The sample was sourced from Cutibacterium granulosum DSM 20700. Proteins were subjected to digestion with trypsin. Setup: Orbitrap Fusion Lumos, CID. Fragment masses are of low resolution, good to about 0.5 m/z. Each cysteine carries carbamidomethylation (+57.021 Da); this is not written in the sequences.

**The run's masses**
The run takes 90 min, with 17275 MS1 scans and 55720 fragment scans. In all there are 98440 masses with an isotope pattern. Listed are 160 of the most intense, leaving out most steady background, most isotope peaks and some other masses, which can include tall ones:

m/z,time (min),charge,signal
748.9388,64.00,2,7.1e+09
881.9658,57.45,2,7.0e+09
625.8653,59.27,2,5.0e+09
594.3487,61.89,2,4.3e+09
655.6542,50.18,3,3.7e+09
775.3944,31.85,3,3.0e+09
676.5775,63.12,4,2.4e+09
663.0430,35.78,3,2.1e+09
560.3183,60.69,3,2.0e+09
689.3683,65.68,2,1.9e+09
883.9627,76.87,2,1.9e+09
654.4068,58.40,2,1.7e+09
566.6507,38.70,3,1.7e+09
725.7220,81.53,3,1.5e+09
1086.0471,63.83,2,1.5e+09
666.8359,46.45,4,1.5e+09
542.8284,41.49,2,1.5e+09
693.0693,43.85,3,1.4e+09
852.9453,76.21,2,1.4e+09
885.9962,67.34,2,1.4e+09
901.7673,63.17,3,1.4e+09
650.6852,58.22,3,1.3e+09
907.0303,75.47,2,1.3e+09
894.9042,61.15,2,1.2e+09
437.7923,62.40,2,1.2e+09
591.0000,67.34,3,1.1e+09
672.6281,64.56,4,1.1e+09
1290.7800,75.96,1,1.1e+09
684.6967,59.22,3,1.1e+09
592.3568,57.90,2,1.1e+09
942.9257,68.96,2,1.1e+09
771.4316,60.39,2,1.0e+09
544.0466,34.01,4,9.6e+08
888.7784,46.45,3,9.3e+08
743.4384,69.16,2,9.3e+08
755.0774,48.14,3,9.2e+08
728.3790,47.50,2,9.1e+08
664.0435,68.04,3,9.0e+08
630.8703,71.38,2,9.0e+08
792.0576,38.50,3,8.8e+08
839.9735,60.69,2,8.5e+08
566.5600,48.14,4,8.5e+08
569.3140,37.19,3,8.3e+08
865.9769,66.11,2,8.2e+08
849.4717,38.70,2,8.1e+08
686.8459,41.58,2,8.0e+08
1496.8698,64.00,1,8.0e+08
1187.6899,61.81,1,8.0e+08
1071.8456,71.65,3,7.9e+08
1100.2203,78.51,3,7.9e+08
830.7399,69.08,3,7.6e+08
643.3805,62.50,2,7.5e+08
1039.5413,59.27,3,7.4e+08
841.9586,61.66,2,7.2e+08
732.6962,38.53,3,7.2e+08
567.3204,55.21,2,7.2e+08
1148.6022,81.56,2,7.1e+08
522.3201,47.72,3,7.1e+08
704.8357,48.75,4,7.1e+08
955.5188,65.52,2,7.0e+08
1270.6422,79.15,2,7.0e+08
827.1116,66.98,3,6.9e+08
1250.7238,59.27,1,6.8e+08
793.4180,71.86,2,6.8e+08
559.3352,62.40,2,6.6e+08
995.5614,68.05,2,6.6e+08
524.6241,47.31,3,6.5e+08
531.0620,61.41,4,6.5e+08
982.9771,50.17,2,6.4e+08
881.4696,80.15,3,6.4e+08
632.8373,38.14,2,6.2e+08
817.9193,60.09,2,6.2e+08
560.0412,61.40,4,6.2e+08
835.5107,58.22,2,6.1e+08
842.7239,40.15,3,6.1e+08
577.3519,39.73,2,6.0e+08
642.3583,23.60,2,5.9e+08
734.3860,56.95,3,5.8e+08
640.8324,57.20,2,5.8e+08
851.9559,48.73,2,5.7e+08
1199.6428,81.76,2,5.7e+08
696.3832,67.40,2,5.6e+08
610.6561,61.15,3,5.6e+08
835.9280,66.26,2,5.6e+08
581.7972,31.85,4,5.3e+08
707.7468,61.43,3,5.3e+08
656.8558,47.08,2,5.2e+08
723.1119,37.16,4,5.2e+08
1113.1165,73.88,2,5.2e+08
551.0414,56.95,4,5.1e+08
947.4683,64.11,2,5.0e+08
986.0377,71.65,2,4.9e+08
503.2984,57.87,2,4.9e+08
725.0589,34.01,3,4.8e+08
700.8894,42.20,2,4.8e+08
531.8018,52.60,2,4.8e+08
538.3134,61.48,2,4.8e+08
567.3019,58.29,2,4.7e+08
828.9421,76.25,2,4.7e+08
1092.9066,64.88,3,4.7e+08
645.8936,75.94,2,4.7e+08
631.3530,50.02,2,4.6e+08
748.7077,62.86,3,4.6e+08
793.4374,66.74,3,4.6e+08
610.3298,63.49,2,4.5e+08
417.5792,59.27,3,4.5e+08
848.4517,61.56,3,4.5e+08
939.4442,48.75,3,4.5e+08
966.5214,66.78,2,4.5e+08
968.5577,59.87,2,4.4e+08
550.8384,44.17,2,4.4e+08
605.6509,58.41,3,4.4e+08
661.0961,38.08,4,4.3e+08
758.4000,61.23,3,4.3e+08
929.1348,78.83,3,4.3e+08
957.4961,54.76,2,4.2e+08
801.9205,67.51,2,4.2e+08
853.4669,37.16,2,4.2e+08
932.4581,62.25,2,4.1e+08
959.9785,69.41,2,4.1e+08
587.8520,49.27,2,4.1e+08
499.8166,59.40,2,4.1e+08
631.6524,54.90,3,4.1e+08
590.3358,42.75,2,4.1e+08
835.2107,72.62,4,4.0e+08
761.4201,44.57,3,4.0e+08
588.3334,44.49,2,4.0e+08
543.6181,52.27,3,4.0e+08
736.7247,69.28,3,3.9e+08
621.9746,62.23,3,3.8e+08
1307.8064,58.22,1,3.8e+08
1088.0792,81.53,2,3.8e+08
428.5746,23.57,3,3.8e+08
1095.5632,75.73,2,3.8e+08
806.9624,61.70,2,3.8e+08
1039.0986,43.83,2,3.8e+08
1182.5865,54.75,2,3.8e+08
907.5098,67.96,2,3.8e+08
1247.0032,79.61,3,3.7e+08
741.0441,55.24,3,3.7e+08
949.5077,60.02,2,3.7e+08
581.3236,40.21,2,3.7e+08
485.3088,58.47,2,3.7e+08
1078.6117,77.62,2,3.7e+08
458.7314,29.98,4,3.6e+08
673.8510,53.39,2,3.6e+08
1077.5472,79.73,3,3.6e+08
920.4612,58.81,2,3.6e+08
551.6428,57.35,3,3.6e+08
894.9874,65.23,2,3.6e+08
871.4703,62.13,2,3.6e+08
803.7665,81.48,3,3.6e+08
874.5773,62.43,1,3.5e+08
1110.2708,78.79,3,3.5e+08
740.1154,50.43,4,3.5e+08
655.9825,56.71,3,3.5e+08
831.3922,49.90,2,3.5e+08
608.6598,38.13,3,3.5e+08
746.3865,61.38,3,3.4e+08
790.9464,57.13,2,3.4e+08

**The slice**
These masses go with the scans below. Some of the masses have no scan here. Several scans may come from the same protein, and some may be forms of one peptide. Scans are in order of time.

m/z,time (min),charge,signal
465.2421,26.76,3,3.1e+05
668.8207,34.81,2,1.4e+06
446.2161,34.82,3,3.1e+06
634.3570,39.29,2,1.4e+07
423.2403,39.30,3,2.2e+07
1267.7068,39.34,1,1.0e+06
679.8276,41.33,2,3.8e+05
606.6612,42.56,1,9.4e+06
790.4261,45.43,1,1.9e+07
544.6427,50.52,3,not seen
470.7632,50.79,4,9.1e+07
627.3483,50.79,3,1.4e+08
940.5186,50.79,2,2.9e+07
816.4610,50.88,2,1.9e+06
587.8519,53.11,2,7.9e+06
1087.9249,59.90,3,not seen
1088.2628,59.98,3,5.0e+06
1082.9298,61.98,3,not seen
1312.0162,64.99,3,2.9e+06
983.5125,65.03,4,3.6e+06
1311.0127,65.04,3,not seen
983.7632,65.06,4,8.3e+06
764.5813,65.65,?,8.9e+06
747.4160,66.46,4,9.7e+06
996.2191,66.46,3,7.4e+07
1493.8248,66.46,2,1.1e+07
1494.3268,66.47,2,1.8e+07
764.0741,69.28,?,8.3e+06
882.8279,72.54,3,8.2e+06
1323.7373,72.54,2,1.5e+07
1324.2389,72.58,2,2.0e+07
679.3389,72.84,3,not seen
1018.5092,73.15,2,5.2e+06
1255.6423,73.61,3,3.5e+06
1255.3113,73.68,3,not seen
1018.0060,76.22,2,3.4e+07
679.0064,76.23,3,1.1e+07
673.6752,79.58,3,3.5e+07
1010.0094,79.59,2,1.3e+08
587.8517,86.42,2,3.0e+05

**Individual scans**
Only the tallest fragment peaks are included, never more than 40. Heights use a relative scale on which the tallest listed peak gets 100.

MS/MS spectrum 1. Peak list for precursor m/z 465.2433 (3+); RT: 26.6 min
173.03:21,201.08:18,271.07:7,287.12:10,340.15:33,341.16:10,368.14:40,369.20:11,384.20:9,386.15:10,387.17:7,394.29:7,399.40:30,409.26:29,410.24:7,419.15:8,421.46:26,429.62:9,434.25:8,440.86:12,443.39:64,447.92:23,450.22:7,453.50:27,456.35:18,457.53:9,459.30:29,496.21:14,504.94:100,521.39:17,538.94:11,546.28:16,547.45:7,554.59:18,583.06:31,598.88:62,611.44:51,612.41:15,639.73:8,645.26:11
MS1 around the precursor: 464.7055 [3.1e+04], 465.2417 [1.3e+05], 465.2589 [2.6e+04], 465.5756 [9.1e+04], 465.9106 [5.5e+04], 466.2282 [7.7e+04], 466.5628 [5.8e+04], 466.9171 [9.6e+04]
ID: DGGGVQETFTVRK
Estimated probability: 90%
Other contenders: -
Source protein: Large ribosomal subunit protein bL19 (rplS, U1EUT1)
Peak labels:
- 173.03: b2
- 287.12: b4
- 368.14: b5-H2O
- 369.20: b5-H2O M+1
- 384.20: y3-H2O
- 386.15: b5
- 440.86: y7(2+)
- 459.30: precursor-H2O(3+)
- 504.94: y8(2+)
- 546.28: b11(2+)
- 554.59: y9(2+)
- 583.06: y10(2+)
- 611.44: y11(2+)
- 639.73: y12(2+)

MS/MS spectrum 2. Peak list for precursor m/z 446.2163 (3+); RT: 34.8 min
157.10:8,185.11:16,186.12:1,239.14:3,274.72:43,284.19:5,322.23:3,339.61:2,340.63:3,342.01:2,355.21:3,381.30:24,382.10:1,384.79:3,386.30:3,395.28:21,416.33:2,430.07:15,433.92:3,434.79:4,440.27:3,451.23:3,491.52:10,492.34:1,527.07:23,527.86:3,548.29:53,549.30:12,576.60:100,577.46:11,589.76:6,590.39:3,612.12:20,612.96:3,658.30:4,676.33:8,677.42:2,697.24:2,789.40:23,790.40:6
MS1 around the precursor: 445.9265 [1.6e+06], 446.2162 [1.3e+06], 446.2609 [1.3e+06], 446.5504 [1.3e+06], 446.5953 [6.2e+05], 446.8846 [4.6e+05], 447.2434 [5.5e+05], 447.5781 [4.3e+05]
ID: SAMRDDIPEFR
Estimated probability: 90%
Other contenders: -
Source protein: Large ribosomal subunit protein bL19 (rplS, U1EUT1)
Peak labels:
- 157.10: y1-H2O
- 274.72: y4(2+)
- 322.23: y2
- 386.30: b7-H2O(2+)
- 395.28: b7(2+)
- 434.79: b8-H2O(2+)
- 451.23: y3
- 548.29: y4
- 549.30: y4 M+1
- 589.76: y9(2+)
- 658.30: b6-H2O
- 676.33: b6
- 677.42: b6 M+1
- 789.40: b7
- 790.40: b7 M+1

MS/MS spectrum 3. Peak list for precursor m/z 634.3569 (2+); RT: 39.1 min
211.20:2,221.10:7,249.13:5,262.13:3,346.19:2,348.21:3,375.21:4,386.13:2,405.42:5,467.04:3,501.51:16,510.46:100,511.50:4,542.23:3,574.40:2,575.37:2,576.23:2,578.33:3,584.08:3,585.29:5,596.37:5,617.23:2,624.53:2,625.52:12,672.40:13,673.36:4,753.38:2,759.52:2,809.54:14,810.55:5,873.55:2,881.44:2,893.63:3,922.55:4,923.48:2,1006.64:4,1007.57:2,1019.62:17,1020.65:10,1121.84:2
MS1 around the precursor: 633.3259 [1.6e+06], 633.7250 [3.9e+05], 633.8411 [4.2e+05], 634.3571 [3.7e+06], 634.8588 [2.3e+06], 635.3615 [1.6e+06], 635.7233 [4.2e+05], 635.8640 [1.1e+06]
ID: TFPLHSPIIDK
Estimated probability: 99%
Other contenders: -
Source protein: Large ribosomal subunit protein bL19 (rplS, U1EUT1)
Peak labels:
- 221.10: a2
- 249.13: b2
- 262.13: y2
- 346.19: b3
- 375.21: y3
- 405.42: y7(2+)
- 501.51: y9-H2O(2+)
- 510.46: y9(2+)
- 578.33: b5-H2O
- 584.08: y10(2+)
- 585.29: y5
- 596.37: b5
- 625.52: precursor-H2O(2+)
- 672.40: y6
- 673.36: y6 M+1
- 809.54: y7
- 810.55: y7 M+1
- 893.63: b8
- 922.55: y8
- 923.48: y8 M+1
- 1006.64: b9
- 1007.57: b9 M+1
- 1019.62: y9
- 1020.65: y9 M+1

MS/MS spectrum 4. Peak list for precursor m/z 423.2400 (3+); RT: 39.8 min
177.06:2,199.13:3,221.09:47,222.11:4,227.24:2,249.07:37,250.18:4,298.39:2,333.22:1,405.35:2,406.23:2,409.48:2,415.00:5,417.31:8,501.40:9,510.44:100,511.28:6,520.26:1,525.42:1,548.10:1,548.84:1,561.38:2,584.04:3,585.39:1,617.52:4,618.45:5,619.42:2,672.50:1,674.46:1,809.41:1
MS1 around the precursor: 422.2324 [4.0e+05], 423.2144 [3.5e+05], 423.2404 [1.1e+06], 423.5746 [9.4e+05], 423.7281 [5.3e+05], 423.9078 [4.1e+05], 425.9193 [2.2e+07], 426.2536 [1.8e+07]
The same neutral mass as scan 3, in a different charge state. The peaks in common include scan 3's b2, y5, y7, y9(2+) and y10(2+).
ID: TFPLHSPIIDK
Estimated probability: 99%
Other contenders: -
Source protein: Large ribosomal subunit protein bL19 (rplS, U1EUT1)
Peak labels:
- 221.09: a2
- 249.07: b2
- 417.31: precursor-H2O(3+)
- 501.40: y9-H2O(2+)
- 510.44: y9(2+)
- 584.04: y10(2+)
- 585.39: y5
- 809.41: y7

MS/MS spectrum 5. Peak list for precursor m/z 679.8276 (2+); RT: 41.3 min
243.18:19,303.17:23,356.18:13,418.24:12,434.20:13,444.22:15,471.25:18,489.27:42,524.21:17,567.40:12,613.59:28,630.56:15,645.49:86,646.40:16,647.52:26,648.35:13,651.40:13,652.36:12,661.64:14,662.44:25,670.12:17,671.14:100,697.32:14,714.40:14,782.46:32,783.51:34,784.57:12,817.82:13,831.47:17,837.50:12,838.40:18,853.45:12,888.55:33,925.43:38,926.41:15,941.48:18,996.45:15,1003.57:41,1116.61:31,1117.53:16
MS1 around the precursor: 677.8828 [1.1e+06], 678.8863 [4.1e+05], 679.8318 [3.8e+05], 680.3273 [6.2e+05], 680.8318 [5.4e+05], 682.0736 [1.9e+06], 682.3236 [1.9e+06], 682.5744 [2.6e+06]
ID: NQLDGWGVADQR
Estimated probability: 99%
Other contenders: -
Source protein: Glucosamine-6-phosphate deaminase (nagB, U1EUA6)
Peak labels:
- 243.18: b2
- 303.17: y2
- 356.18: b3
- 418.24: y3
- 471.25: b4
- 489.27: y4
- 645.49: y6
- 646.40: y6 M+1
- 671.14: precursor-H2O(2+)
- 697.32: b6-NH3
- 714.40: b6
- 831.47: y7
- 853.45: b8-NH3
- 888.55: y8
- 941.48: b9
- 1003.57: y9
- 1116.61: y10
- 1117.53: y10 M+1

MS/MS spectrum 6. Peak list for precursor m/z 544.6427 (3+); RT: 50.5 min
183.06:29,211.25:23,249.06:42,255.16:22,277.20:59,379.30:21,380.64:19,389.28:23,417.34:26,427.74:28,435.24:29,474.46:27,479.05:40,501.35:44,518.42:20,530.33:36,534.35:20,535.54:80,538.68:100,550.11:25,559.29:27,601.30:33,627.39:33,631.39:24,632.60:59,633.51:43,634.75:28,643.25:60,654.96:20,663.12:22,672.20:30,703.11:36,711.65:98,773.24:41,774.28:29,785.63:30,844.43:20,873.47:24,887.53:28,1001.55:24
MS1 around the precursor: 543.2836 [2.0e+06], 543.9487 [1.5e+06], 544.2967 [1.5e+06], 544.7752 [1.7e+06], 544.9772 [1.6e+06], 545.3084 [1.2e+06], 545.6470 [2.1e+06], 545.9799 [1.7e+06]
ID: PLHSPIIDKIEVDR
Estimated probability: 99%
Other contenders: -
Source protein: Large ribosomal subunit protein bL19 (rplS, U1EUT1)
Peak labels:
- 183.06: a2
- 211.25: b2
- 389.28: y3
- 417.34: b4-H2O
- 435.24: b4
- 501.35: b9(2+)
- 518.42: y4
- 538.68: precursor-H2O(3+)
- 627.39: b6-H2O
- 631.39: y5
- 643.25: y11(2+)
- 663.12: b12-H2O(2+)
- 672.20: b12(2+)
- 711.65: y12(2+)
- 873.47: b8
- 1001.55: b9

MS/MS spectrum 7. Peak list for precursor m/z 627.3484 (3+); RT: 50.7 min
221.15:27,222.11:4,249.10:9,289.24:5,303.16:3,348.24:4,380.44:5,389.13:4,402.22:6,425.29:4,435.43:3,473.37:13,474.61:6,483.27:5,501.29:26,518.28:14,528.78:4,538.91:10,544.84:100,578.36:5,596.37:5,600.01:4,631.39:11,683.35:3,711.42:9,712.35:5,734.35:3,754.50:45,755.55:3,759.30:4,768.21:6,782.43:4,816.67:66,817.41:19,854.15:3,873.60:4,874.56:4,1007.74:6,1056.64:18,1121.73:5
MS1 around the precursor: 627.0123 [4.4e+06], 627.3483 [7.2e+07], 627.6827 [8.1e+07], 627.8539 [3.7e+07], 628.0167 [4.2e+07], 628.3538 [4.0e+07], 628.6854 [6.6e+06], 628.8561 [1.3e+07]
Compared with scan 6, the neutral mass is about 248.12 Da heavier. Recurring here: that scan's y3, y4, y5 and y12(2+). Moved by the same mass: that scan's b4 to 683.35 (b6 here), b8 to 1121.73 (b10 here).
ID: TFPLHSPIIDKIEVDR
Estimated probability: 99%
Other contenders: -
Source protein: Large ribosomal subunit protein bL19 (rplS, U1EUT1)
Peak labels:
- 221.15: a2
- 249.10: b2
- 380.44: y6(2+)
- 389.13: y3
- 501.29: y4-NH3
- 518.28: y4
- 544.84: y14(3+)
- 578.36: b5-H2O
- 596.37: b5
- 631.39: y5
- 683.35: b6
- 711.42: y12(2+)
- 768.21: y13(2+)
- 816.67: y14(2+)
- 1121.73: b10

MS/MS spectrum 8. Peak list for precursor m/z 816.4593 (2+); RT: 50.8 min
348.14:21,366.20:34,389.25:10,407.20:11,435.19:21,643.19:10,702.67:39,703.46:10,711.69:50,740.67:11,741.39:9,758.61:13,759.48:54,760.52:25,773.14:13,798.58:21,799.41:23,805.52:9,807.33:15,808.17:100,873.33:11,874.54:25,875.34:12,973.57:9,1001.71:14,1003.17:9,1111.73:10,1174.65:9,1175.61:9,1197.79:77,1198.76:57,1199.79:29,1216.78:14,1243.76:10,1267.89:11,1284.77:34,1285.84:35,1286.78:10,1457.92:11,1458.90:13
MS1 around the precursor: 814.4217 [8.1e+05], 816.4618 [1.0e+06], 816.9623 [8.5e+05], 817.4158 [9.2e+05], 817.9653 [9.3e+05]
The same neutral mass as scan 6, in a different charge state and at about the same time. Shared peaks include that scan's b4, b8, b9, y3, y11(2+) and y12(2+).
ID: PLHSPIIDKIEVDR
Estimated probability: 99%
Other contenders: -
Source protein: Large ribosomal subunit protein bL19 (rplS, U1EUT1)
Peak labels:
- 348.14: b3
- 389.25: y3
- 407.20: a4
- 435.19: b4
- 643.19: y11(2+)
- 702.67: y12-H2O(2+)
- 711.69: y12(2+)
- 758.61: b7
- 759.48: y6
- 760.52: y6 M+1
- 807.33: precursor-H2O(2+)
- 873.33: b8
- 874.54: y7
- 875.34: y7 M+1
- 1001.71: b9
- 1197.79: y10
- 1198.76: y10 M+1
- 1243.76: b11
- 1284.77: y11
- 1457.92: b13

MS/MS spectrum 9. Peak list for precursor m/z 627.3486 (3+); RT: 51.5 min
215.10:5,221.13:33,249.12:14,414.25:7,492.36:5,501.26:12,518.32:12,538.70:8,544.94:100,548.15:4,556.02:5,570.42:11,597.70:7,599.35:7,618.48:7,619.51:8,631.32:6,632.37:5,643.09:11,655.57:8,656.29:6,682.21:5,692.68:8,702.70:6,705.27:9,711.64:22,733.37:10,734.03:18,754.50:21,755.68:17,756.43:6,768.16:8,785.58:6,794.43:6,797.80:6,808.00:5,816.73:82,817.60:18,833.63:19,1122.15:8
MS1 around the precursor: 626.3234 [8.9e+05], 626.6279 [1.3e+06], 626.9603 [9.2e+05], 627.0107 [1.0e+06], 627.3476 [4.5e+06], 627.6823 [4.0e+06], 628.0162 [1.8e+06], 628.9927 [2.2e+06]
The same precursor as scan 7. The peaks in common include that scan's b2, y4, y5, y12(2+), y13(2+), y14(2+) and y14(3+).
ID: TFPLHSPIIDKIEVDR
Estimated probability: 90%
Other contenders: -
Source protein: Large ribosomal subunit protein bL19 (rplS, U1EUT1)
Peak labels:
- 221.13: a2
- 249.12: b2
- 501.26: y4-NH3
- 518.32: y4
- 544.94: y14(3+)
- 599.35: y10(2+)
- 631.32: y5
- 643.09: y11(2+)
- 682.21: b12(2+)
- 711.64: y12(2+)
- 768.16: y13(2+)
- 816.73: y14(2+)

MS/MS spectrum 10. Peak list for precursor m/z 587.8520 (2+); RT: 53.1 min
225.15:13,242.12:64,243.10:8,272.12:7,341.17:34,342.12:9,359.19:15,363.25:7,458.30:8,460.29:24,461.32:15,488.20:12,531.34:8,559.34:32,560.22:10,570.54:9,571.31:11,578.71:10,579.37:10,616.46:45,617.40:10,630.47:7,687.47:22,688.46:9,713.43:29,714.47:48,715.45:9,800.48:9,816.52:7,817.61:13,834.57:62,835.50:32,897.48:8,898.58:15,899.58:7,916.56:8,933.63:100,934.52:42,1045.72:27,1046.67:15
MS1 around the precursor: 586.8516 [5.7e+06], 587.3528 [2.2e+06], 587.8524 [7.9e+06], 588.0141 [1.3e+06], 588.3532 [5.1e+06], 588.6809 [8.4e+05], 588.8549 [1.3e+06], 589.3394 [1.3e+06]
ID: IQVFAGTVIAR
Estimated probability: 99%
Other contenders: -
Source protein: Large ribosomal subunit protein bL19 (rplS, U1EUT1)
Peak labels:
- 225.15: b2-NH3
- 242.12: b2
- 341.17: b3
- 359.19: y3
- 458.30: y4
- 460.29: a4
- 488.20: b4
- 531.34: y10(2+) or a5
- 559.34: y5
- 560.22: y5 M+1
- 578.71: precursor-H2O(2+)
- 616.46: y6
- 617.40: y6 M+1
- 687.47: y7
- 688.46: y7 M+1
- 834.57: y8
- 835.50: y8 M+1
- 916.56: y9-NH3
- 933.63: y9
- 934.52: y9 M+1

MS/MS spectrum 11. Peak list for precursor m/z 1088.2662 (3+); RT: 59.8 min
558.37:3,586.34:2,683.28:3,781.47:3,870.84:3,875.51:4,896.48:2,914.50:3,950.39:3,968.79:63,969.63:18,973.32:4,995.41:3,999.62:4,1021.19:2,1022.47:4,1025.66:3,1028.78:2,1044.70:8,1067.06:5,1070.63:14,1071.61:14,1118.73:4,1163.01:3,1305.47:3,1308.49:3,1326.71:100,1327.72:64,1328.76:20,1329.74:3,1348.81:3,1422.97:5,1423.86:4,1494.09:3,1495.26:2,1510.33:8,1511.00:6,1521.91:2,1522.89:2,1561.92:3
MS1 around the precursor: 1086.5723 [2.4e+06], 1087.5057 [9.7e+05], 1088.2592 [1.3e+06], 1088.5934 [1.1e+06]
ID: M(ox)KTFSGLGVSAGIGQAPALLVEPAPGLPARDPK as its M+1 isotope
Estimated probability: 80%
Other contenders: M(ox)KTFSGLGVSAGIGQ(deam)APALLVEPAPGLPARDPK - 5%
Source protein: Phosphoenolpyruvate-protein phosphotransferase (L860_09580, A0A9X5R305)
Peak labels (first sequence):
- 586.34: y5
- 683.28: y6
- 781.47: b7
- 950.39: y9
- 968.79: b30(3+)
- 1118.73: y11
- 1326.71: y28(2+)
- 1494.09: y31(2+)
- 1521.91: b16
- 1522.89: b16 M+1

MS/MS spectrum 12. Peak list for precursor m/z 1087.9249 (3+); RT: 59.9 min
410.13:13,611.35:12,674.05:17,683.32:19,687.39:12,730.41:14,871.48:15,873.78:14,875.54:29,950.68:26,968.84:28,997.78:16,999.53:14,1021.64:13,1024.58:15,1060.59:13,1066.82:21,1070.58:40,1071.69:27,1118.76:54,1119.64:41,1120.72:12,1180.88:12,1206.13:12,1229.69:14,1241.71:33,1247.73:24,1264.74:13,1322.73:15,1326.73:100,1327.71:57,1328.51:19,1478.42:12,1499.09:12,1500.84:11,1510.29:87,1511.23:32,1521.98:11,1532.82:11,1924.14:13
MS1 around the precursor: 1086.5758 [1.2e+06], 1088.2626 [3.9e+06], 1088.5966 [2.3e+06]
ID: M(ox)KTFSGLGVSAGIGQAPALLVEPAPGLPARDPK
Estimated probability: 90%
Other contenders: -
Source protein: Phosphoenolpyruvate-protein phosphotransferase (L860_09580, A0A9X5R305)
Peak labels:
- 611.35: b5
- 674.05: y13(2+)
- 683.32: y6
- 730.41: y14(2+)
- 871.48: y17(2+)
- 950.68: y9
- 968.84: b30(3+)
- 1021.64: y10
- 1024.58: b10
- 1118.76: y11
- 1229.69: y12-H2O
- 1247.73: y12
- 1322.73: b14
- 1326.73: y28(2+)
- 1500.84: b31-H2O(2+)
- 1510.29: b31(2+)

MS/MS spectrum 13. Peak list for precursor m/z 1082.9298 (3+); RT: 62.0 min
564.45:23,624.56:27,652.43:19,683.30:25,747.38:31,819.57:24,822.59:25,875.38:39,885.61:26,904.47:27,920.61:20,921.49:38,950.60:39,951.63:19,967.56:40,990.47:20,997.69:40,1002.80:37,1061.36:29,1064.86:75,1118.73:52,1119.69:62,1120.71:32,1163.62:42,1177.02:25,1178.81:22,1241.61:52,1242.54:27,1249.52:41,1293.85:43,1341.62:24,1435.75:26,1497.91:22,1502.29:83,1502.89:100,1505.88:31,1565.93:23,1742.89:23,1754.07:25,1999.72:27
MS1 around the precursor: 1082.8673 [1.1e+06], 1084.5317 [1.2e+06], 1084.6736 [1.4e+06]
ID: MKTFSGLGVSAGIGQAPALLVEPAPGLPARDPK as its M+1 isotope
Estimated probability: 55%
Other contenders: MKTFSGLGVSAGIGQ(deam)APALLVEPAPGLPARDPK - 30%
Source protein: Phosphoenolpyruvate-protein phosphotransferase (L860_09580, A0A9X5R305)
Peak labels (first sequence):
- 624.56: y12(2+)
- 652.43: b6
- 683.30: y6
- 822.59: y16(2+) or b8
- 904.47: b9-NH3
- 921.49: b9
- 950.60: y9
- 951.63: y9 M+1
- 1064.86: b22(2+)
- 1118.73: y11
- 1119.69: y23(2+)
- 1163.62: y24(2+)
- 1241.61: y26(2+)
- 1435.75: b30-H2O(2+) or b30-NH3(2+)
- 1502.29: b31(2+)
- 1505.88: b16

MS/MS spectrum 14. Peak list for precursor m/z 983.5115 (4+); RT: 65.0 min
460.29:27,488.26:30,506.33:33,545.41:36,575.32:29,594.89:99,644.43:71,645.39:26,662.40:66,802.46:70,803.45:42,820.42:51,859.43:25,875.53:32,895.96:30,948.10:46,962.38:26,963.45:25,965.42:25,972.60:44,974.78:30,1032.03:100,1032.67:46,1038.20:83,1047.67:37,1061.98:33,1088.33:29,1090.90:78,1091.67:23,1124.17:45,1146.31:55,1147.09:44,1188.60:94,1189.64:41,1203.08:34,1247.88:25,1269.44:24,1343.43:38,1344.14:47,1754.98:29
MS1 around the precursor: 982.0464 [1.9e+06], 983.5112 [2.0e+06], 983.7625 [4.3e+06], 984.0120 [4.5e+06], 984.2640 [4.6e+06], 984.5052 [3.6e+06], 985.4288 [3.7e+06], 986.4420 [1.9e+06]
ID: TFSGLGVSAGIGQAPALLVEPAPGLPARDPKGDTDDDVAR
Estimated probability: 90%
Other contenders: -
Source protein: Phosphoenolpyruvate-protein phosphotransferase (L860_09580, A0A9X5R305)
Peak labels:
- 460.29: y4
- 488.26: b5-H2O
- 506.33: b5
- 575.32: y5
- 594.89: y11(2+)
- 644.43: b7-H2O
- 645.39: b7-H2O M+1
- 662.40: b7
- 802.46: b9-H2O or y23(3+)
- 820.42: b9
- 859.43: b10-H2O
- 895.96: y26(3+)
- 948.10: y18(2+)
- 962.38: y28(3+)
- 963.45: y9
- 972.60: b11-H2O
- 974.78: b21-H2O(2+)
- 1032.03: y20(2+)
- 1038.20: y31(3+)
- 1047.67: b12 or b33(3+)
- 1061.98: y32(3+)
- 1090.90: y33(3+)
- 1146.31: y22(2+)
- 1188.60: y11
- 1189.64: y11 M+1
- 1203.08: y23(2+)
- 1343.43: y26(2+)

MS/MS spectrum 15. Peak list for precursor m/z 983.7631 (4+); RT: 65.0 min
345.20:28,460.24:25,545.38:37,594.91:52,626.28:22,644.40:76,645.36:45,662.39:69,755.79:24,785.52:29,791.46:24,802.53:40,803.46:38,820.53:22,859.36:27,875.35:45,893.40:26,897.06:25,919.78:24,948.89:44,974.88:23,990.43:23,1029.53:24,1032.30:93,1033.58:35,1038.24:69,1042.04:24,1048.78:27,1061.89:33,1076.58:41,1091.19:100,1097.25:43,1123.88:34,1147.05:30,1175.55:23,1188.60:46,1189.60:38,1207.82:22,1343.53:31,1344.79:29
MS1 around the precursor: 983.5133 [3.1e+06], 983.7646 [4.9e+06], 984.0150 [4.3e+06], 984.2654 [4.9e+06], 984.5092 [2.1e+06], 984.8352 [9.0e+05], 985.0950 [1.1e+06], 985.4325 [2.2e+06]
ID: TFSGLGVSAGIGQAPALLVEPAPGLPARDPKGDTDDDVAR as its M+1 isotope
Estimated probability: 90%
Other contenders: -
Source protein: Phosphoenolpyruvate-protein phosphotransferase (L860_09580, A0A9X5R305)
Peak labels:
- 345.20: y3
- 460.24: y4
- 594.91: y11(2+)
- 644.40: b7-H2O
- 662.39: b7
- 791.46: y7
- 820.53: b9
- 859.36: b10-H2O
- 919.78: y27(3+)
- 990.43: b11
- 1029.53: b12-H2O
- 1032.30: y20(2+)
- 1038.24: y31(3+)
- 1061.89: y32(3+)
- 1123.88: y34(3+)
- 1175.55: b13
- 1188.60: y11
- 1189.60: y11 M+1
- 1343.53: b15 or y26(2+)

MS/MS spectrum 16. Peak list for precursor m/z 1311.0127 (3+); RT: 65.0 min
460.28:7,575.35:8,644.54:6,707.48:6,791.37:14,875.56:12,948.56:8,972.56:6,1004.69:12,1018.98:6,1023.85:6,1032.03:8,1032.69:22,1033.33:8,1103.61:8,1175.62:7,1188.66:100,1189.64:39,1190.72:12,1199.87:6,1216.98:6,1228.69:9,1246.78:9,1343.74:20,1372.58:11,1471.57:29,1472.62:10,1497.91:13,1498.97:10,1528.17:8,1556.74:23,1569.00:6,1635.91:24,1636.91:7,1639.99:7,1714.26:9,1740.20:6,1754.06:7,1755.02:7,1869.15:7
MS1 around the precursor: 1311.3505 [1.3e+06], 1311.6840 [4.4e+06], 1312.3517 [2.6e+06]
The same neutral mass as scan 14, in a different charge state and at about the same time. The peaks in common include that scan's y4, y5, y11 and y20(2+).
ID: TFSGLGVSAGIGQAPALLVEPAPGLPARDPKGDTDDDVAR
Estimated probability: 90%
Other contenders: -
Source protein: Phosphoenolpyruvate-protein phosphotransferase (L860_09580, A0A9X5R305)
Peak labels:
- 460.28: y4
- 575.35: y5
- 644.54: b7-H2O
- 791.37: y7
- 972.56: b11-H2O
- 1032.03: y20(2+)
- 1175.62: b13
- 1188.66: y11
- 1189.64: y11 M+1
- 1228.69: b14-H2O or y38(3+)
- 1246.78: b14
- 1343.74: b15
- 1372.58: b29(2+)
- 1471.57: y29(2+)
- 1528.17: y30(2+)
- 1556.74: y31(2+)
- 1740.20: b19
- 1869.15: b20

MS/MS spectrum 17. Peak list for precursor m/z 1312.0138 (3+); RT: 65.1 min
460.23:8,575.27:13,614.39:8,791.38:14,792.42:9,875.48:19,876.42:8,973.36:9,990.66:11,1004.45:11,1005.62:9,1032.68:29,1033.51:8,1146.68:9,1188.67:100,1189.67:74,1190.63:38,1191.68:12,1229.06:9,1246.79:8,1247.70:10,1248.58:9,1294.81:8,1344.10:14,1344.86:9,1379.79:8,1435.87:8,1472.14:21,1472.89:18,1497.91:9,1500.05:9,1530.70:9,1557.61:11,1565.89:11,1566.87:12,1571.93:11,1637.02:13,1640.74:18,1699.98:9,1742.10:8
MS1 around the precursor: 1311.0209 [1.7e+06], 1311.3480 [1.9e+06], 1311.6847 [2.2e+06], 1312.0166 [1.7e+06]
ID: TFSGLGVSAGIGQAPALLVEPAPGLPARDPKGDTDDDVAR as its M+3 isotope
Estimated probability: 40%
Other contenders: TFSGLGVSAGIGQ(deam)APALLVEPAPGLPARDPKGDTDDDVAR as its M+2 isotope - 15%
Source protein: Phosphoenolpyruvate-protein phosphotransferase (L860_09580, A0A9X5R305), if the peptide is right
Peak labels (first sequence):
- 460.23: y4
- 575.27: y5
- 791.38: y7
- 792.42: y7 M+1
- 990.66: b11
- 1188.67: y11
- 1189.67: y11 M+1
- 1246.79: b14
- 1294.81: y25(2+)
- 1530.70: y14
- 1640.74: b18

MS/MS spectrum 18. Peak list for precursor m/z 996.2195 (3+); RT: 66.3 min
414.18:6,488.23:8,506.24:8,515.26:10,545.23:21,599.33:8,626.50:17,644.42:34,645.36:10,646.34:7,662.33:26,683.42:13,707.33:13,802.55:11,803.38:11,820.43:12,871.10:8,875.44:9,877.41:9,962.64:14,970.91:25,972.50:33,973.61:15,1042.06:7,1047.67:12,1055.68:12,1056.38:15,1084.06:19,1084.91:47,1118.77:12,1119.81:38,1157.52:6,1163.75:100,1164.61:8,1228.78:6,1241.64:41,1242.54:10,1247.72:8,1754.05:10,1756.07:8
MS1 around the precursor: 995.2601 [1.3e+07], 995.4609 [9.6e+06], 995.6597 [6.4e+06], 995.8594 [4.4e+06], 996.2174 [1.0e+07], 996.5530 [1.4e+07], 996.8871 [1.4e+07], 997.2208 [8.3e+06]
Compared with scan 14, the neutral mass is about 944.38 Da lighter. Shared peaks include that scan's b5, b7 and b9. Moved by the same mass, divided by the ion's charge: that scan's y26(2+) to 871.10 (y17(2+) here).
ID: TFSGLGVSAGIGQAPALLVEPAPGLPARDPK
Estimated probability: 90%
Other contenders: -
Source protein: Phosphoenolpyruvate-protein phosphotransferase (L860_09580, A0A9X5R305)
Peak labels:
- 488.23: b5-H2O
- 506.24: b5
- 515.26: y4
- 545.23: b6-H2O
- 644.42: b7-H2O
- 645.36: b7-H2O M+1
- 662.33: b7
- 683.42: y6
- 802.55: b9-H2O
- 820.43: b9
- 871.10: y17(2+)
- 877.41: b10
- 962.64: y30(3+) or a11
- 970.91: y19(2+)
- 972.50: b11-H2O
- 973.61: b11-H2O M+1
- 1047.67: b12
- 1055.68: y21(2+)
- 1084.06: y22(2+)
- 1118.77: y11
- 1119.81: y23(2+)
- 1157.52: b13-H2O
- 1228.78: b14-H2O
- 1241.64: y26(2+)
- 1247.72: y12

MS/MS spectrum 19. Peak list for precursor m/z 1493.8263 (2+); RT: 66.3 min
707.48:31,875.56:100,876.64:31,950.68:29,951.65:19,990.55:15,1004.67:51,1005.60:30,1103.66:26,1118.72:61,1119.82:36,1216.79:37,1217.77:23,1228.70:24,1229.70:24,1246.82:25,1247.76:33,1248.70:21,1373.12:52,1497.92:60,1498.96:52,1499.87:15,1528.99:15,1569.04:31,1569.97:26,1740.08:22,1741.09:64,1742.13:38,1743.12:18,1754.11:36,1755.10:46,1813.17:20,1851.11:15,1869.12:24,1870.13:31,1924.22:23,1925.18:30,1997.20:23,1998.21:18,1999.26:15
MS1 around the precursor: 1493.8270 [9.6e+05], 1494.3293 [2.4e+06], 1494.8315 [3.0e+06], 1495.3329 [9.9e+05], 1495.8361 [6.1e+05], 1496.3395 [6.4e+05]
Against scan 16, the neutral mass is about 944.38 Da lighter. Recurring here: that scan's b14, b19 and b20.
ID: TFSGLGVSAGIGQAPALLVEPAPGLPARDPK
Estimated probability: 60%
Other contenders: -
Source protein: Phosphoenolpyruvate-protein phosphotransferase (L860_09580, A0A9X5R305), if the peptide is right
Peak labels:
- 950.68: y9
- 951.65: y9 M+1
- 990.55: b11
- 1004.67: y10-NH3
- 1005.60: y10-NH3 M+1
- 1118.72: y11
- 1119.82: y11 M+1
- 1228.70: b14-H2O
- 1246.82: b14
- 1247.76: y12
- 1248.70: y12 M+1
- 1740.08: b19
- 1741.09: y17
- 1742.13: y17 M+1
- 1851.11: b20-H2O
- 1869.12: b20
- 1870.13: b20 M+1
- 1997.20: y20
- 1998.21: y20 M+1

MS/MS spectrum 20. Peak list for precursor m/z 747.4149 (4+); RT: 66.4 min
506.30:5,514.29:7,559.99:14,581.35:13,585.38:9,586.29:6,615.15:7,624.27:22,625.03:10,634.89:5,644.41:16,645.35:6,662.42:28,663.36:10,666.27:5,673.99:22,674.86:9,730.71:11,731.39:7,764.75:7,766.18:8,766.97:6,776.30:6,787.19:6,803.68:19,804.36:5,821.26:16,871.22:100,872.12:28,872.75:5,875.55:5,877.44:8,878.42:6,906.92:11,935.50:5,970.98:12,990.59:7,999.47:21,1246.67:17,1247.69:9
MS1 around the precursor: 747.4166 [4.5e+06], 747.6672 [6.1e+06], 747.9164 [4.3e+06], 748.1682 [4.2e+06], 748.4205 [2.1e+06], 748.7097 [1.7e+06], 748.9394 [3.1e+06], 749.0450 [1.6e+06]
The same neutral mass as scan 18, at another charge and at about the same time. Shared peaks include that scan's b5, b7, b10, y17(2+) and y19(2+).
ID: TFSGLGVSAGIGQAPALLVEPAPGLPARDPK
Estimated probability: 90%
Other contenders: -
Source protein: Phosphoenolpyruvate-protein phosphotransferase (L860_09580, A0A9X5R305)
Peak labels:
- 506.30: b5
- 559.99: y11(2+)
- 581.35: y17(3+)
- 624.27: y12(2+) or b14(2+)
- 644.41: b7-H2O
- 645.35: b7-H2O M+1
- 662.42: b7
- 663.36: b7 M+1
- 673.99: y13(2+)
- 730.71: y14(2+)
- 731.39: b8-H2O
- 764.75: b17(2+)
- 787.19: y15(2+)
- 821.26: b18(2+)
- 871.22: y17(2+)
- 877.44: b10
- 906.92: y18(2+)
- 970.98: y19(2+)
- 990.59: b11
- 999.47: y20(2+)
- 1246.67: b14

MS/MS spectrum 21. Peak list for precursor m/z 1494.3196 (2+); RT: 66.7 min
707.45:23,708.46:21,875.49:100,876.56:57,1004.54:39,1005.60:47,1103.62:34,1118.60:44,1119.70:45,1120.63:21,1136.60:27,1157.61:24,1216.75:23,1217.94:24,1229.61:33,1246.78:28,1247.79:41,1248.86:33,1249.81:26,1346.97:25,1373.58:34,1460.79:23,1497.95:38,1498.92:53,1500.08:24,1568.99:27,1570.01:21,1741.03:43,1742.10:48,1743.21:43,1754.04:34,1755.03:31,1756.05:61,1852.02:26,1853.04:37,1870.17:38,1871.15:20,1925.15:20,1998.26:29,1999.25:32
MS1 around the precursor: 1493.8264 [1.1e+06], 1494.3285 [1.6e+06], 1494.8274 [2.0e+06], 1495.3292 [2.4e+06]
ID: no reliable match

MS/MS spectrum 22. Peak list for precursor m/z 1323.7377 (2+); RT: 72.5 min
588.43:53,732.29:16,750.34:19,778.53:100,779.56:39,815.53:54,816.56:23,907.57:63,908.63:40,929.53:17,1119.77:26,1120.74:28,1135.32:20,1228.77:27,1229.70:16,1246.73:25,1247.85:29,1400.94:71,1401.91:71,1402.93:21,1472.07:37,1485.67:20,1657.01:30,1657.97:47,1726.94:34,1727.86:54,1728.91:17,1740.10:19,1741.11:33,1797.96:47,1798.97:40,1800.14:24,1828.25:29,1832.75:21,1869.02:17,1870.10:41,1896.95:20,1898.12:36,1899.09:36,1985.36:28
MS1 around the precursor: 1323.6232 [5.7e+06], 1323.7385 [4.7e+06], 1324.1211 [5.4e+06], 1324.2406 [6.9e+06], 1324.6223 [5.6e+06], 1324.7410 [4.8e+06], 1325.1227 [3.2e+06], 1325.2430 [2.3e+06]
Relative to scan 16, this peptide measures about 1284.56 Da lighter. The peaks in common include scan 16's b14, b19 and b20.
ID: TFSGLGVSAGIGQAPALLVEPAPGLPAR
Estimated probability: 90%
Other contenders: -
Source protein: Phosphoenolpyruvate-protein phosphotransferase (L860_09580, A0A9X5R305)
Peak labels:
- 778.53: y8
- 779.56: y8 M+1
- 907.57: y9
- 908.63: y9 M+1
- 1119.77: y11
- 1228.77: b14-H2O
- 1246.73: b14
- 1400.94: y14
- 1401.91: y14 M+1
- 1472.07: y15
- 1657.01: y17
- 1740.10: b19
- 1869.02: b20
- 1898.12: y20
- 1899.09: y20 M+1
- 1985.36: y21

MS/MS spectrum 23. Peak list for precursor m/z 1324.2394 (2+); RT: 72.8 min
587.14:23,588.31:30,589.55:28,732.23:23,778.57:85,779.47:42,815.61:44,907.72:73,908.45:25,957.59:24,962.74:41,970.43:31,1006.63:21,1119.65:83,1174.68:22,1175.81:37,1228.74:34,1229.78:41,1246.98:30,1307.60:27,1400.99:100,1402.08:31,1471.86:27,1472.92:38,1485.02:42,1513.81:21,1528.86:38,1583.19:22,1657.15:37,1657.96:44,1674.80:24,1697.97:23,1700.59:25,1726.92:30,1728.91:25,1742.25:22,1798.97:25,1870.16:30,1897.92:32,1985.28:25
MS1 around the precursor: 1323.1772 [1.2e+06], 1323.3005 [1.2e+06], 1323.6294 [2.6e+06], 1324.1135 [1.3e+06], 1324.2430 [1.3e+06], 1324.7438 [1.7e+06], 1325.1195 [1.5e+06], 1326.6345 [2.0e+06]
ID: TFSGLGVSAGIGQAPALLVEPAPGLPAR as its M+1 isotope
Estimated probability: 90%
Other contenders: -
Source protein: Phosphoenolpyruvate-protein phosphotransferase (L860_09580, A0A9X5R305)
Peak labels:
- 778.57: y8
- 779.47: y8 M+1
- 907.72: y9
- 962.74: a11
- 1006.63: y10
- 1119.65: y11
- 1175.81: b13
- 1228.74: b14-H2O
- 1229.78: b14-NH3
- 1246.98: b14
- 1400.99: y14
- 1402.08: y14 M+1
- 1471.86: y15
- 1583.19: y16-NH3
- 1657.15: y17
- 1657.96: y17 M+1
- 1897.92: y20
- 1985.28: y21

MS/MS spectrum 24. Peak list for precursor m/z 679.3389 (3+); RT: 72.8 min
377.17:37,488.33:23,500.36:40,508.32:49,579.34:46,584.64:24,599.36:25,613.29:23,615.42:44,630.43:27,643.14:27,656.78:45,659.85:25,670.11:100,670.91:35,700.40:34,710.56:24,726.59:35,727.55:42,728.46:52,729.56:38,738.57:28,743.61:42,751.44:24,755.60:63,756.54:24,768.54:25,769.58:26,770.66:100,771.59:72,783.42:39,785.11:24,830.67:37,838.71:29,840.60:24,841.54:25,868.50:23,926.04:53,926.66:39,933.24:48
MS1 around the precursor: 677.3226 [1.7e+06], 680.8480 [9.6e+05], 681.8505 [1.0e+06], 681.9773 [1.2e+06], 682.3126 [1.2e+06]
ID: ALEADPSAIGVLM(ox)ATAMMAR as its M+1 isotope
Estimated probability: 80%
Other contenders: -
Source protein: Phosphoenolpyruvate-protein phosphotransferase (L860_09580, A0A9X5R305), if the peptide is right
Peak labels:
- 377.17: y3
- 500.36: b5
- 508.32: y4
- 579.34: y5
- 584.64: y11(2+)
- 643.14: b13(2+)
- 751.44: y7
- 755.60: b8 or b16-H2O(2+)
- 768.54: y15(2+)
- 840.60: a9
- 868.50: b9
- 926.04: y18(2+)

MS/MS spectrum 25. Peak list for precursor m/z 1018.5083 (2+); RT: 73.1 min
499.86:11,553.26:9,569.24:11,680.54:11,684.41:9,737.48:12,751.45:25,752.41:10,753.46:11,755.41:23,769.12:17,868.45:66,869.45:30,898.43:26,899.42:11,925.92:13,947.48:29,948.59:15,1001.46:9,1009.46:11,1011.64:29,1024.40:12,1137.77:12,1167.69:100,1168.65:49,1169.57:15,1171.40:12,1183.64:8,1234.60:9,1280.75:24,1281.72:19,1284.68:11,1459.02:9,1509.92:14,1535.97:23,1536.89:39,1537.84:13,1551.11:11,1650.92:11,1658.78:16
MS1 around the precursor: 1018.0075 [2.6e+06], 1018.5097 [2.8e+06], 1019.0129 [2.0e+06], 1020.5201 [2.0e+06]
ID: ALEADPSAIGVLM(ox)ATAMMAR as its M+1 isotope
Estimated probability: 99%
Other contenders: -
Source protein: Phosphoenolpyruvate-protein phosphotransferase (L860_09580, A0A9X5R305)
Peak labels:
- 569.24: a6
- 680.54: y6
- 684.41: b7
- 737.48: b8-H2O
- 751.45: y7
- 752.41: y7 M+1
- 755.41: b8
- 868.45: b9
- 869.45: b9 M+1
- 898.43: y8
- 899.42: y8 M+1
- 1011.64: y9
- 1024.40: b11
- 1137.77: b12
- 1167.69: y11
- 1168.65: y11 M+1
- 1280.75: y12
- 1281.72: y12 M+1
- 1284.68: b13
- 1509.92: b16-H2O
- 1535.97: y15
- 1650.92: y16
- 1658.78: b17

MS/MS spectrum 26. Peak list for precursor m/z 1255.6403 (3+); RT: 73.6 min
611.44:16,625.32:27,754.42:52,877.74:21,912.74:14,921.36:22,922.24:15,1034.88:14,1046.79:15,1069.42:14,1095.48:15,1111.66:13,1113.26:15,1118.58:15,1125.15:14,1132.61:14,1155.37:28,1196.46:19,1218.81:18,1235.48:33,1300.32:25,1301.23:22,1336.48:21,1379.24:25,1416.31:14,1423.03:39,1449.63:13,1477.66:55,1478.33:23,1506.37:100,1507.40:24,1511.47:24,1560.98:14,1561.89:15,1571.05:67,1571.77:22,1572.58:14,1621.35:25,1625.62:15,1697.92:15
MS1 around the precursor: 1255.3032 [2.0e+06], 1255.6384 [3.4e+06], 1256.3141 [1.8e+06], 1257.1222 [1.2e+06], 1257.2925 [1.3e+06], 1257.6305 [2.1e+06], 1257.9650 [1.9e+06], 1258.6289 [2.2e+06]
ID: AGAIAAAVEGPVSAMCPASVLQFHQQ(deam)AVVIVDEAAASK
Estimated probability: 40%
Other contenders: AGAIAAAVEGPVSAMCPASVLQFHQ(deam)QAVVIVDEAAASK - 20%; AGAIAAAVEGPVSAMCPASVLQ(deam)FHQQAVVIVDEAAASK - 20%
Source protein: Glucosamine-6-phosphate deaminase (nagB, U1EUA6), if the peptide is right
Peak labels (first sequence):
- 625.32: b8
- 754.42: b9
- 921.36: y17(2+)
- 1155.37: y22(2+)
- 1235.48: y23(2+)
- 1336.48: y25(2+)
- 1423.03: b29-H2O(2+) or b29-NH3(2+)
- 1477.66: y28(2+)
- 1506.37: y29(2+)
- 1561.89: y30-H2O(2+)
- 1571.05: y30(2+)

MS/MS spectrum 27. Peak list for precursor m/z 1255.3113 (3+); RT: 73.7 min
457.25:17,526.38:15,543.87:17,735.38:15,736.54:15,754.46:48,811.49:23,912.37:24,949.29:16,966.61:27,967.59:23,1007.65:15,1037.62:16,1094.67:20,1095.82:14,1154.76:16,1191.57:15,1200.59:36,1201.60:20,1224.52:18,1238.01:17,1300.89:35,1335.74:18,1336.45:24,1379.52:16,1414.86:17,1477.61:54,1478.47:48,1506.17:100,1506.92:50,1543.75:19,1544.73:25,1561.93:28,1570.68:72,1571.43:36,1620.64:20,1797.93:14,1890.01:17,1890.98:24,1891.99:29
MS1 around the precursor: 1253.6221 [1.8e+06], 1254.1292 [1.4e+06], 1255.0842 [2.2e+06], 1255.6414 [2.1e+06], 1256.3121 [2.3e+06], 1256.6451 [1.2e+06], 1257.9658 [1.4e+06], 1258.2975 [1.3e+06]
ID: AGAIAAAVEGPVSAMCPASVLQFHQQAVVIVDEAAASK
Estimated probability: 60%
Other contenders: -
Source protein: Glucosamine-6-phosphate deaminase (nagB, U1EUA6), if the peptide is right
Peak labels:
- 526.38: b7
- 754.46: b9
- 811.49: b10
- 1007.65: b12
- 1094.67: b13
- 1095.82: b13 M+1
- 1154.76: y22(2+) or y12-H2O
- 1300.89: y13
- 1335.74: y25(2+)
- 1379.52: y26(2+)
- 1477.61: y28(2+)
- 1506.17: y29(2+)
- 1570.68: y30(2+)

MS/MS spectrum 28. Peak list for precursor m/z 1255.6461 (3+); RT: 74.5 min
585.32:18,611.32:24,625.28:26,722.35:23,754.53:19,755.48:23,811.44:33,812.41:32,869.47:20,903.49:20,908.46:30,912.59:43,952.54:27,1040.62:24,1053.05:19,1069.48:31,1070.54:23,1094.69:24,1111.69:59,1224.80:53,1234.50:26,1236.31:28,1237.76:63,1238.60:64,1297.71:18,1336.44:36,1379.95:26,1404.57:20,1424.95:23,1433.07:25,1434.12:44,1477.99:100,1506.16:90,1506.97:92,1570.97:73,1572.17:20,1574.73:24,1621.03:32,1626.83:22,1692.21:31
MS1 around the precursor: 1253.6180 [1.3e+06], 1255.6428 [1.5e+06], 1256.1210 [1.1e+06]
ID: AGAIAAAVEGPVSAMCPASVLQFHQQAVVIVDEAAASK as its M+1 isotope
Estimated probability: 15%
Other contenders: AGAIAAAVEGPVSAMCPASVLQFHQQ(deam)AVVIVDEAAASK - 5%; AGAIAAAVEGPVSAMCPASVLQFHQ(deam)QAVVIVDEAAASK - 5%; AGAIAAAVEGPVSAMCPASVLQ(deam)FHQQAVVIVDEAAASK - 5%
Source protein: Glucosamine-6-phosphate deaminase (nagB, U1EUA6), if the peptide is right
Peak labels (first sequence):
- 625.28: b8
- 754.53: b9
- 811.44: b10
- 903.49: y9
- 908.46: b11
- 1094.69: b13
- 1234.50: y23(2+)
- 1506.16: y29(2+)

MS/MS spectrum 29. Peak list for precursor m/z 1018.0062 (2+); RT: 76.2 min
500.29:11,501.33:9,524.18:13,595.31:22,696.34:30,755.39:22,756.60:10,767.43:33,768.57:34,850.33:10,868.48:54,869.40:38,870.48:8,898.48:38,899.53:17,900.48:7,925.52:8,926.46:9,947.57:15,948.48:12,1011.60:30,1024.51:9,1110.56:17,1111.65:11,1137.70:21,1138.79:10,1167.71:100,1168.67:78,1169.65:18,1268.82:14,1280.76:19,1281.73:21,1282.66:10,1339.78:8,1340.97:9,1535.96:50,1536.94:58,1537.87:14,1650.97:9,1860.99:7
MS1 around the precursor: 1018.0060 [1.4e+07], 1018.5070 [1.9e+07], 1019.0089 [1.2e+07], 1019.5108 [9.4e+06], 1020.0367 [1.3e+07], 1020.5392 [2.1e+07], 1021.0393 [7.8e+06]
ID: ALEADPSAIGVLMATAMM(ox)AR
Estimated probability: 50%
Other contenders: ALEADPSAIGVLMATAM(ox)MAR - 50%
Source protein: Phosphoenolpyruvate-protein phosphotransferase (L860_09580, A0A9X5R305)
Peak labels (first sequence):
- 500.29: b5
- 524.18: y4
- 595.31: y5
- 696.34: y6
- 755.39: b8
- 767.43: y7
- 768.57: y15(2+)
- 868.48: b9
- 869.40: b9 M+1
- 898.48: y8
- 899.53: y8 M+1
- 925.52: b10
- 1011.60: y9
- 1024.51: b11
- 1110.56: y10
- 1111.65: y10 M+1
- 1137.70: b12
- 1138.79: b12 M+1
- 1167.71: y11
- 1168.67: y11 M+1
- 1268.82: b13
- 1280.76: y12
- 1339.78: b14
- 1535.96: y15
- 1536.94: y15 M+1
- 1650.97: y16
- 1860.99: b19

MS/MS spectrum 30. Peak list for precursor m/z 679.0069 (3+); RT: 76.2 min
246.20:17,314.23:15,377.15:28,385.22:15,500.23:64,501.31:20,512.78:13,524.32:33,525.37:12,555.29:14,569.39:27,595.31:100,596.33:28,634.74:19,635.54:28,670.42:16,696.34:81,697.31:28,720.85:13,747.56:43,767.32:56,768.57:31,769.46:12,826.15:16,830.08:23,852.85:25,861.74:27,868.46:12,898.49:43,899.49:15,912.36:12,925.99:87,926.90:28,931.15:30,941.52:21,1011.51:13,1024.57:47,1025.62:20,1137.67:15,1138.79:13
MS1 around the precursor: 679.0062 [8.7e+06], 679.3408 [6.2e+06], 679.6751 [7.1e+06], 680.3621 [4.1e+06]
ID: ALEADPSAIGVLMATAM(ox)MAR
Estimated probability: 95%
Other contenders: ALEADPSAIGVLMATAMM(ox)AR - 5%
Source protein: Phosphoenolpyruvate-protein phosphotransferase (L860_09580, A0A9X5R305)
Peak labels (first sequence):
- 246.20: y2
- 314.23: b3
- 377.15: y3
- 385.22: b4
- 500.23: b5
- 501.31: b5 M+1
- 512.78: b11(2+)
- 524.32: y4
- 525.37: y4 M+1
- 569.39: b12(2+)
- 595.31: y5
- 596.33: y5 M+1
- 634.74: b13(2+)
- 670.42: b14(2+)
- 696.34: y6
- 697.31: y6 M+1
- 720.85: b15(2+)
- 747.56: b16-H2O(2+)
- 767.32: y7
- 768.57: y15(2+)
- 826.15: y16(2+)
- 830.08: b17(2+)
- 861.74: y17(2+)
- 868.46: b9
- 898.49: y8
- 899.49: y8 M+1
- 925.99: y18(2+)
- 931.15: b19(2+)
- 1011.51: y9
- 1024.57: b11
- 1025.62: b11 M+1
- 1137.67: b12
- 1138.79: b12 M+1

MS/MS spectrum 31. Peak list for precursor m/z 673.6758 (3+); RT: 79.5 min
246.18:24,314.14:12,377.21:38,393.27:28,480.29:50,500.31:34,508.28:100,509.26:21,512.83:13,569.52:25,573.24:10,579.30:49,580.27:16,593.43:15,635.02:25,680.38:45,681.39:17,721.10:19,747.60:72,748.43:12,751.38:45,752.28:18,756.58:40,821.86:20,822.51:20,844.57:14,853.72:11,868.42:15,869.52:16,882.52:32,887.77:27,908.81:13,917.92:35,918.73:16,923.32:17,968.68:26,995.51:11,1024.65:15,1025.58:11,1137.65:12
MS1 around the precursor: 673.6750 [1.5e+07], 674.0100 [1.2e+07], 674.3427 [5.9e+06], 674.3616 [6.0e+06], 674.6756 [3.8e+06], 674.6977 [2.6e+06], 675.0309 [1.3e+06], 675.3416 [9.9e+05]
Relative to scan 30, this peptide measures about 15.99 Da lighter. Recurring here: that scan's b11, b11(2+), b12, b12(2+), b13(2+), b15(2+), y2 and y3. Shifted by that mass, divided by the ion's charge: that scan's b17(2+) to 821.86, b19(2+) to 923.32, y4 to 508.28, y5 to 579.30, y6 to 680.38.
ID: ALEADPSAIGVLMATAMMAR
Estimated probability: 99%
Other contenders: -
Source protein: Phosphoenolpyruvate-protein phosphotransferase (L860_09580, A0A9X5R305)
Peak labels:
- 246.18: y2
- 314.14: b3
- 377.21: y3
- 500.31: b5
- 508.28: y4
- 509.26: y4 M+1
- 512.83: b11(2+)
- 569.52: b12(2+)
- 579.30: y5
- 580.27: y5 M+1
- 635.02: b13(2+)
- 680.38: y6
- 681.39: y6 M+1
- 721.10: b15(2+)
- 747.60: b16-H2O(2+)
- 751.38: y7
- 752.28: y7 M+1
- 756.58: b16(2+)
- 821.86: b17(2+)
- 844.57: y17-H2O(2+)
- 853.72: y17(2+)
- 868.42: b9
- 882.52: y8
- 887.77: b18(2+)
- 917.92: y18(2+)
- 923.32: b19(2+)
- 995.51: y9
- 1024.65: b11
- 1025.58: b11 M+1
- 1137.65: b12

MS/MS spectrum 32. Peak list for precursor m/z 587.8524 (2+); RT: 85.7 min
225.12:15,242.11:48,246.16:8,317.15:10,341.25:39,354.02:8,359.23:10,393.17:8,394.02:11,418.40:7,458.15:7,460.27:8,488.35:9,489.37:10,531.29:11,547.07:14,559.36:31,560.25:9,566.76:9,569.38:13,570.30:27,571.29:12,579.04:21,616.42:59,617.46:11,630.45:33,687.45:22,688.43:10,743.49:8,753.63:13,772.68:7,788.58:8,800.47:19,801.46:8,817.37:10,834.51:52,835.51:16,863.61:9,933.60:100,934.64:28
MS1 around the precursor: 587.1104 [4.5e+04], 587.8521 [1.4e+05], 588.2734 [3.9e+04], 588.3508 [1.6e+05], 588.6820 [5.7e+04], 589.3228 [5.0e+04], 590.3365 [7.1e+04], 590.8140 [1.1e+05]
The same precursor as scan 10, but 33 min later. Recurring here: that scan's b3, b4, y3, y5, y6, y7, y8 and y9.
ID: IQVFAGTVIAR
Estimated probability: 99%
Other contenders: -
Source protein: Large ribosomal subunit protein bL19 (rplS, U1EUT1)
Peak labels:
- 225.12: b2-NH3
- 242.11: b2
- 246.16: y2
- 341.25: b3
- 359.23: y3
- 460.27: a4
- 488.35: b4
- 531.29: y10(2+) or a5
- 559.36: y5
- 560.25: y5 M+1
- 579.04: precursor-H2O(2+)
- 616.42: y6
- 617.46: y6 M+1
- 687.45: y7
- 688.43: y7 M+1
- 788.58: a8
- 834.51: y8
- 835.51: y8 M+1
- 933.60: y9
- 934.64: y9 M+1

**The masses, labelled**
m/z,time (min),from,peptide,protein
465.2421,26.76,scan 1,DGGGVQETFTVRK,rplS
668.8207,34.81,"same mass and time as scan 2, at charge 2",SAMRDDIPEFR,rplS
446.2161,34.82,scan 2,SAMRDDIPEFR,rplS
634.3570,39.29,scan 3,TFPLHSPIIDK,rplS
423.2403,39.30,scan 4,TFPLHSPIIDK,rplS
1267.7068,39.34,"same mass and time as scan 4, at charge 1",TFPLHSPIIDK,rplS
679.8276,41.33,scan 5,NQLDGWGVADQR,nagB
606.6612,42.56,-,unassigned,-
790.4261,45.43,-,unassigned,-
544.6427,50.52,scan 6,PLHSPIIDKIEVDR,rplS
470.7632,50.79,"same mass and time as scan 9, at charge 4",TFPLHSPIIDKIEVDR,rplS
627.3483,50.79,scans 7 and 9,TFPLHSPIIDKIEVDR,rplS
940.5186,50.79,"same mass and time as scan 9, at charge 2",TFPLHSPIIDKIEVDR,rplS
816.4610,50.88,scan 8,PLHSPIIDKIEVDR,rplS
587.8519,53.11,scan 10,IQVFAGTVIAR,rplS
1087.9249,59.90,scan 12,M(ox)KTFSGLGVSAGIGQAPALLVEPAPGLPARDPK,Phosphoenolpyruvate-protein phosphotransferase (A0A9X5R305)
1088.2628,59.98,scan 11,M(ox)KTFSGLGVSAGIGQAPALLVEPAPGLPARDPK as its M+1 isotope (uncertain),Phosphoenolpyruvate-protein phosphotransferase (A0A9X5R305)
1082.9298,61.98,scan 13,MKTFSGLGVSAGIGQAPALLVEPAPGLPARDPK as its M+1 isotope (uncertain),Phosphoenolpyruvate-protein phosphotransferase (A0A9X5R305)
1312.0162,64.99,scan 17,TFSGLGVSAGIGQAPALLVEPAPGLPARDPKGDTDDDVAR as its M+3 isotope (only a guess),"Phosphoenolpyruvate-protein phosphotransferase (A0A9X5R305), if the peptide is right"
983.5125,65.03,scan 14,TFSGLGVSAGIGQAPALLVEPAPGLPARDPKGDTDDDVAR,Phosphoenolpyruvate-protein phosphotransferase (A0A9X5R305)
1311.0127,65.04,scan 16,TFSGLGVSAGIGQAPALLVEPAPGLPARDPKGDTDDDVAR,Phosphoenolpyruvate-protein phosphotransferase (A0A9X5R305)
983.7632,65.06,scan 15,TFSGLGVSAGIGQAPALLVEPAPGLPARDPKGDTDDDVAR as its M+1 isotope,Phosphoenolpyruvate-protein phosphotransferase (A0A9X5R305)
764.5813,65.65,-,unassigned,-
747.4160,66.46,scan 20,TFSGLGVSAGIGQAPALLVEPAPGLPARDPK,Phosphoenolpyruvate-protein phosphotransferase (A0A9X5R305)
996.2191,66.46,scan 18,TFSGLGVSAGIGQAPALLVEPAPGLPARDPK,Phosphoenolpyruvate-protein phosphotransferase (A0A9X5R305)
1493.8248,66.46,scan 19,TFSGLGVSAGIGQAPALLVEPAPGLPARDPK (uncertain),"Phosphoenolpyruvate-protein phosphotransferase (A0A9X5R305), if the peptide is right"
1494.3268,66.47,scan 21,unassigned,-
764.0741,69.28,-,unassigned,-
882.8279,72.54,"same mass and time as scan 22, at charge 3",TFSGLGVSAGIGQAPALLVEPAPGLPAR,Phosphoenolpyruvate-protein phosphotransferase (A0A9X5R305)
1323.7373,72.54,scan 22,TFSGLGVSAGIGQAPALLVEPAPGLPAR,Phosphoenolpyruvate-protein phosphotransferase (A0A9X5R305)
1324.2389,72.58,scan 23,TFSGLGVSAGIGQAPALLVEPAPGLPAR as its M+1 isotope,Phosphoenolpyruvate-protein phosphotransferase (A0A9X5R305)
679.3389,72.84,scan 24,ALEADPSAIGVLM(ox)ATAMMAR as its M+1 isotope (uncertain),"Phosphoenolpyruvate-protein phosphotransferase (A0A9X5R305), if the peptide is right"
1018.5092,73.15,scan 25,ALEADPSAIGVLM(ox)ATAMMAR as its M+1 isotope,Phosphoenolpyruvate-protein phosphotransferase (A0A9X5R305)
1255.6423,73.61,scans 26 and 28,AGAIAAAVEGPVSAMCPASVLQFHQQ(deam)AVVIVDEAAASK (only a guess),"nagB, if the peptide is right"
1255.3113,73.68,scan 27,AGAIAAAVEGPVSAMCPASVLQFHQQAVVIVDEAAASK (uncertain),"nagB, if the peptide is right"
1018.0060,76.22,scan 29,ALEADPSAIGVLMATAMM(ox)AR (site uncertain),Phosphoenolpyruvate-protein phosphotransferase (A0A9X5R305)
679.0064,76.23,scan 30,ALEADPSAIGVLMATAM(ox)MAR (site uncertain),Phosphoenolpyruvate-protein phosphotransferase (A0A9X5R305)
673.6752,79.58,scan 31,ALEADPSAIGVLMATAMMAR,Phosphoenolpyruvate-protein phosphotransferase (A0A9X5R305)
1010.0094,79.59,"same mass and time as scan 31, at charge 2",ALEADPSAIGVLMATAMMAR,Phosphoenolpyruvate-protein phosphotransferase (A0A9X5R305)
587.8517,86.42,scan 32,IQVFAGTVIAR,rplS

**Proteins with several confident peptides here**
- Scans 1, 2, 3, 4, 6, 7, 8, 9, 10 and 32: 6 peptides of Large ribosomal subunit protein bL19 (rplS, U1EUT1). These scans cover residues 11-21, 40-63 and 73-88 of its 117 residues.
- Scans 11, 12, 13, 14, 15, 16, 18, 20, 22, 23, 25, 29, 30 and 31: 5 peptides of Phosphoenolpyruvate-protein phosphotransferase (L860_09580, A0A9X5R305). These scans cover residues 1-42 and 58-77 of its 557 residues. Scans 17, 19 and 24 may belong here too.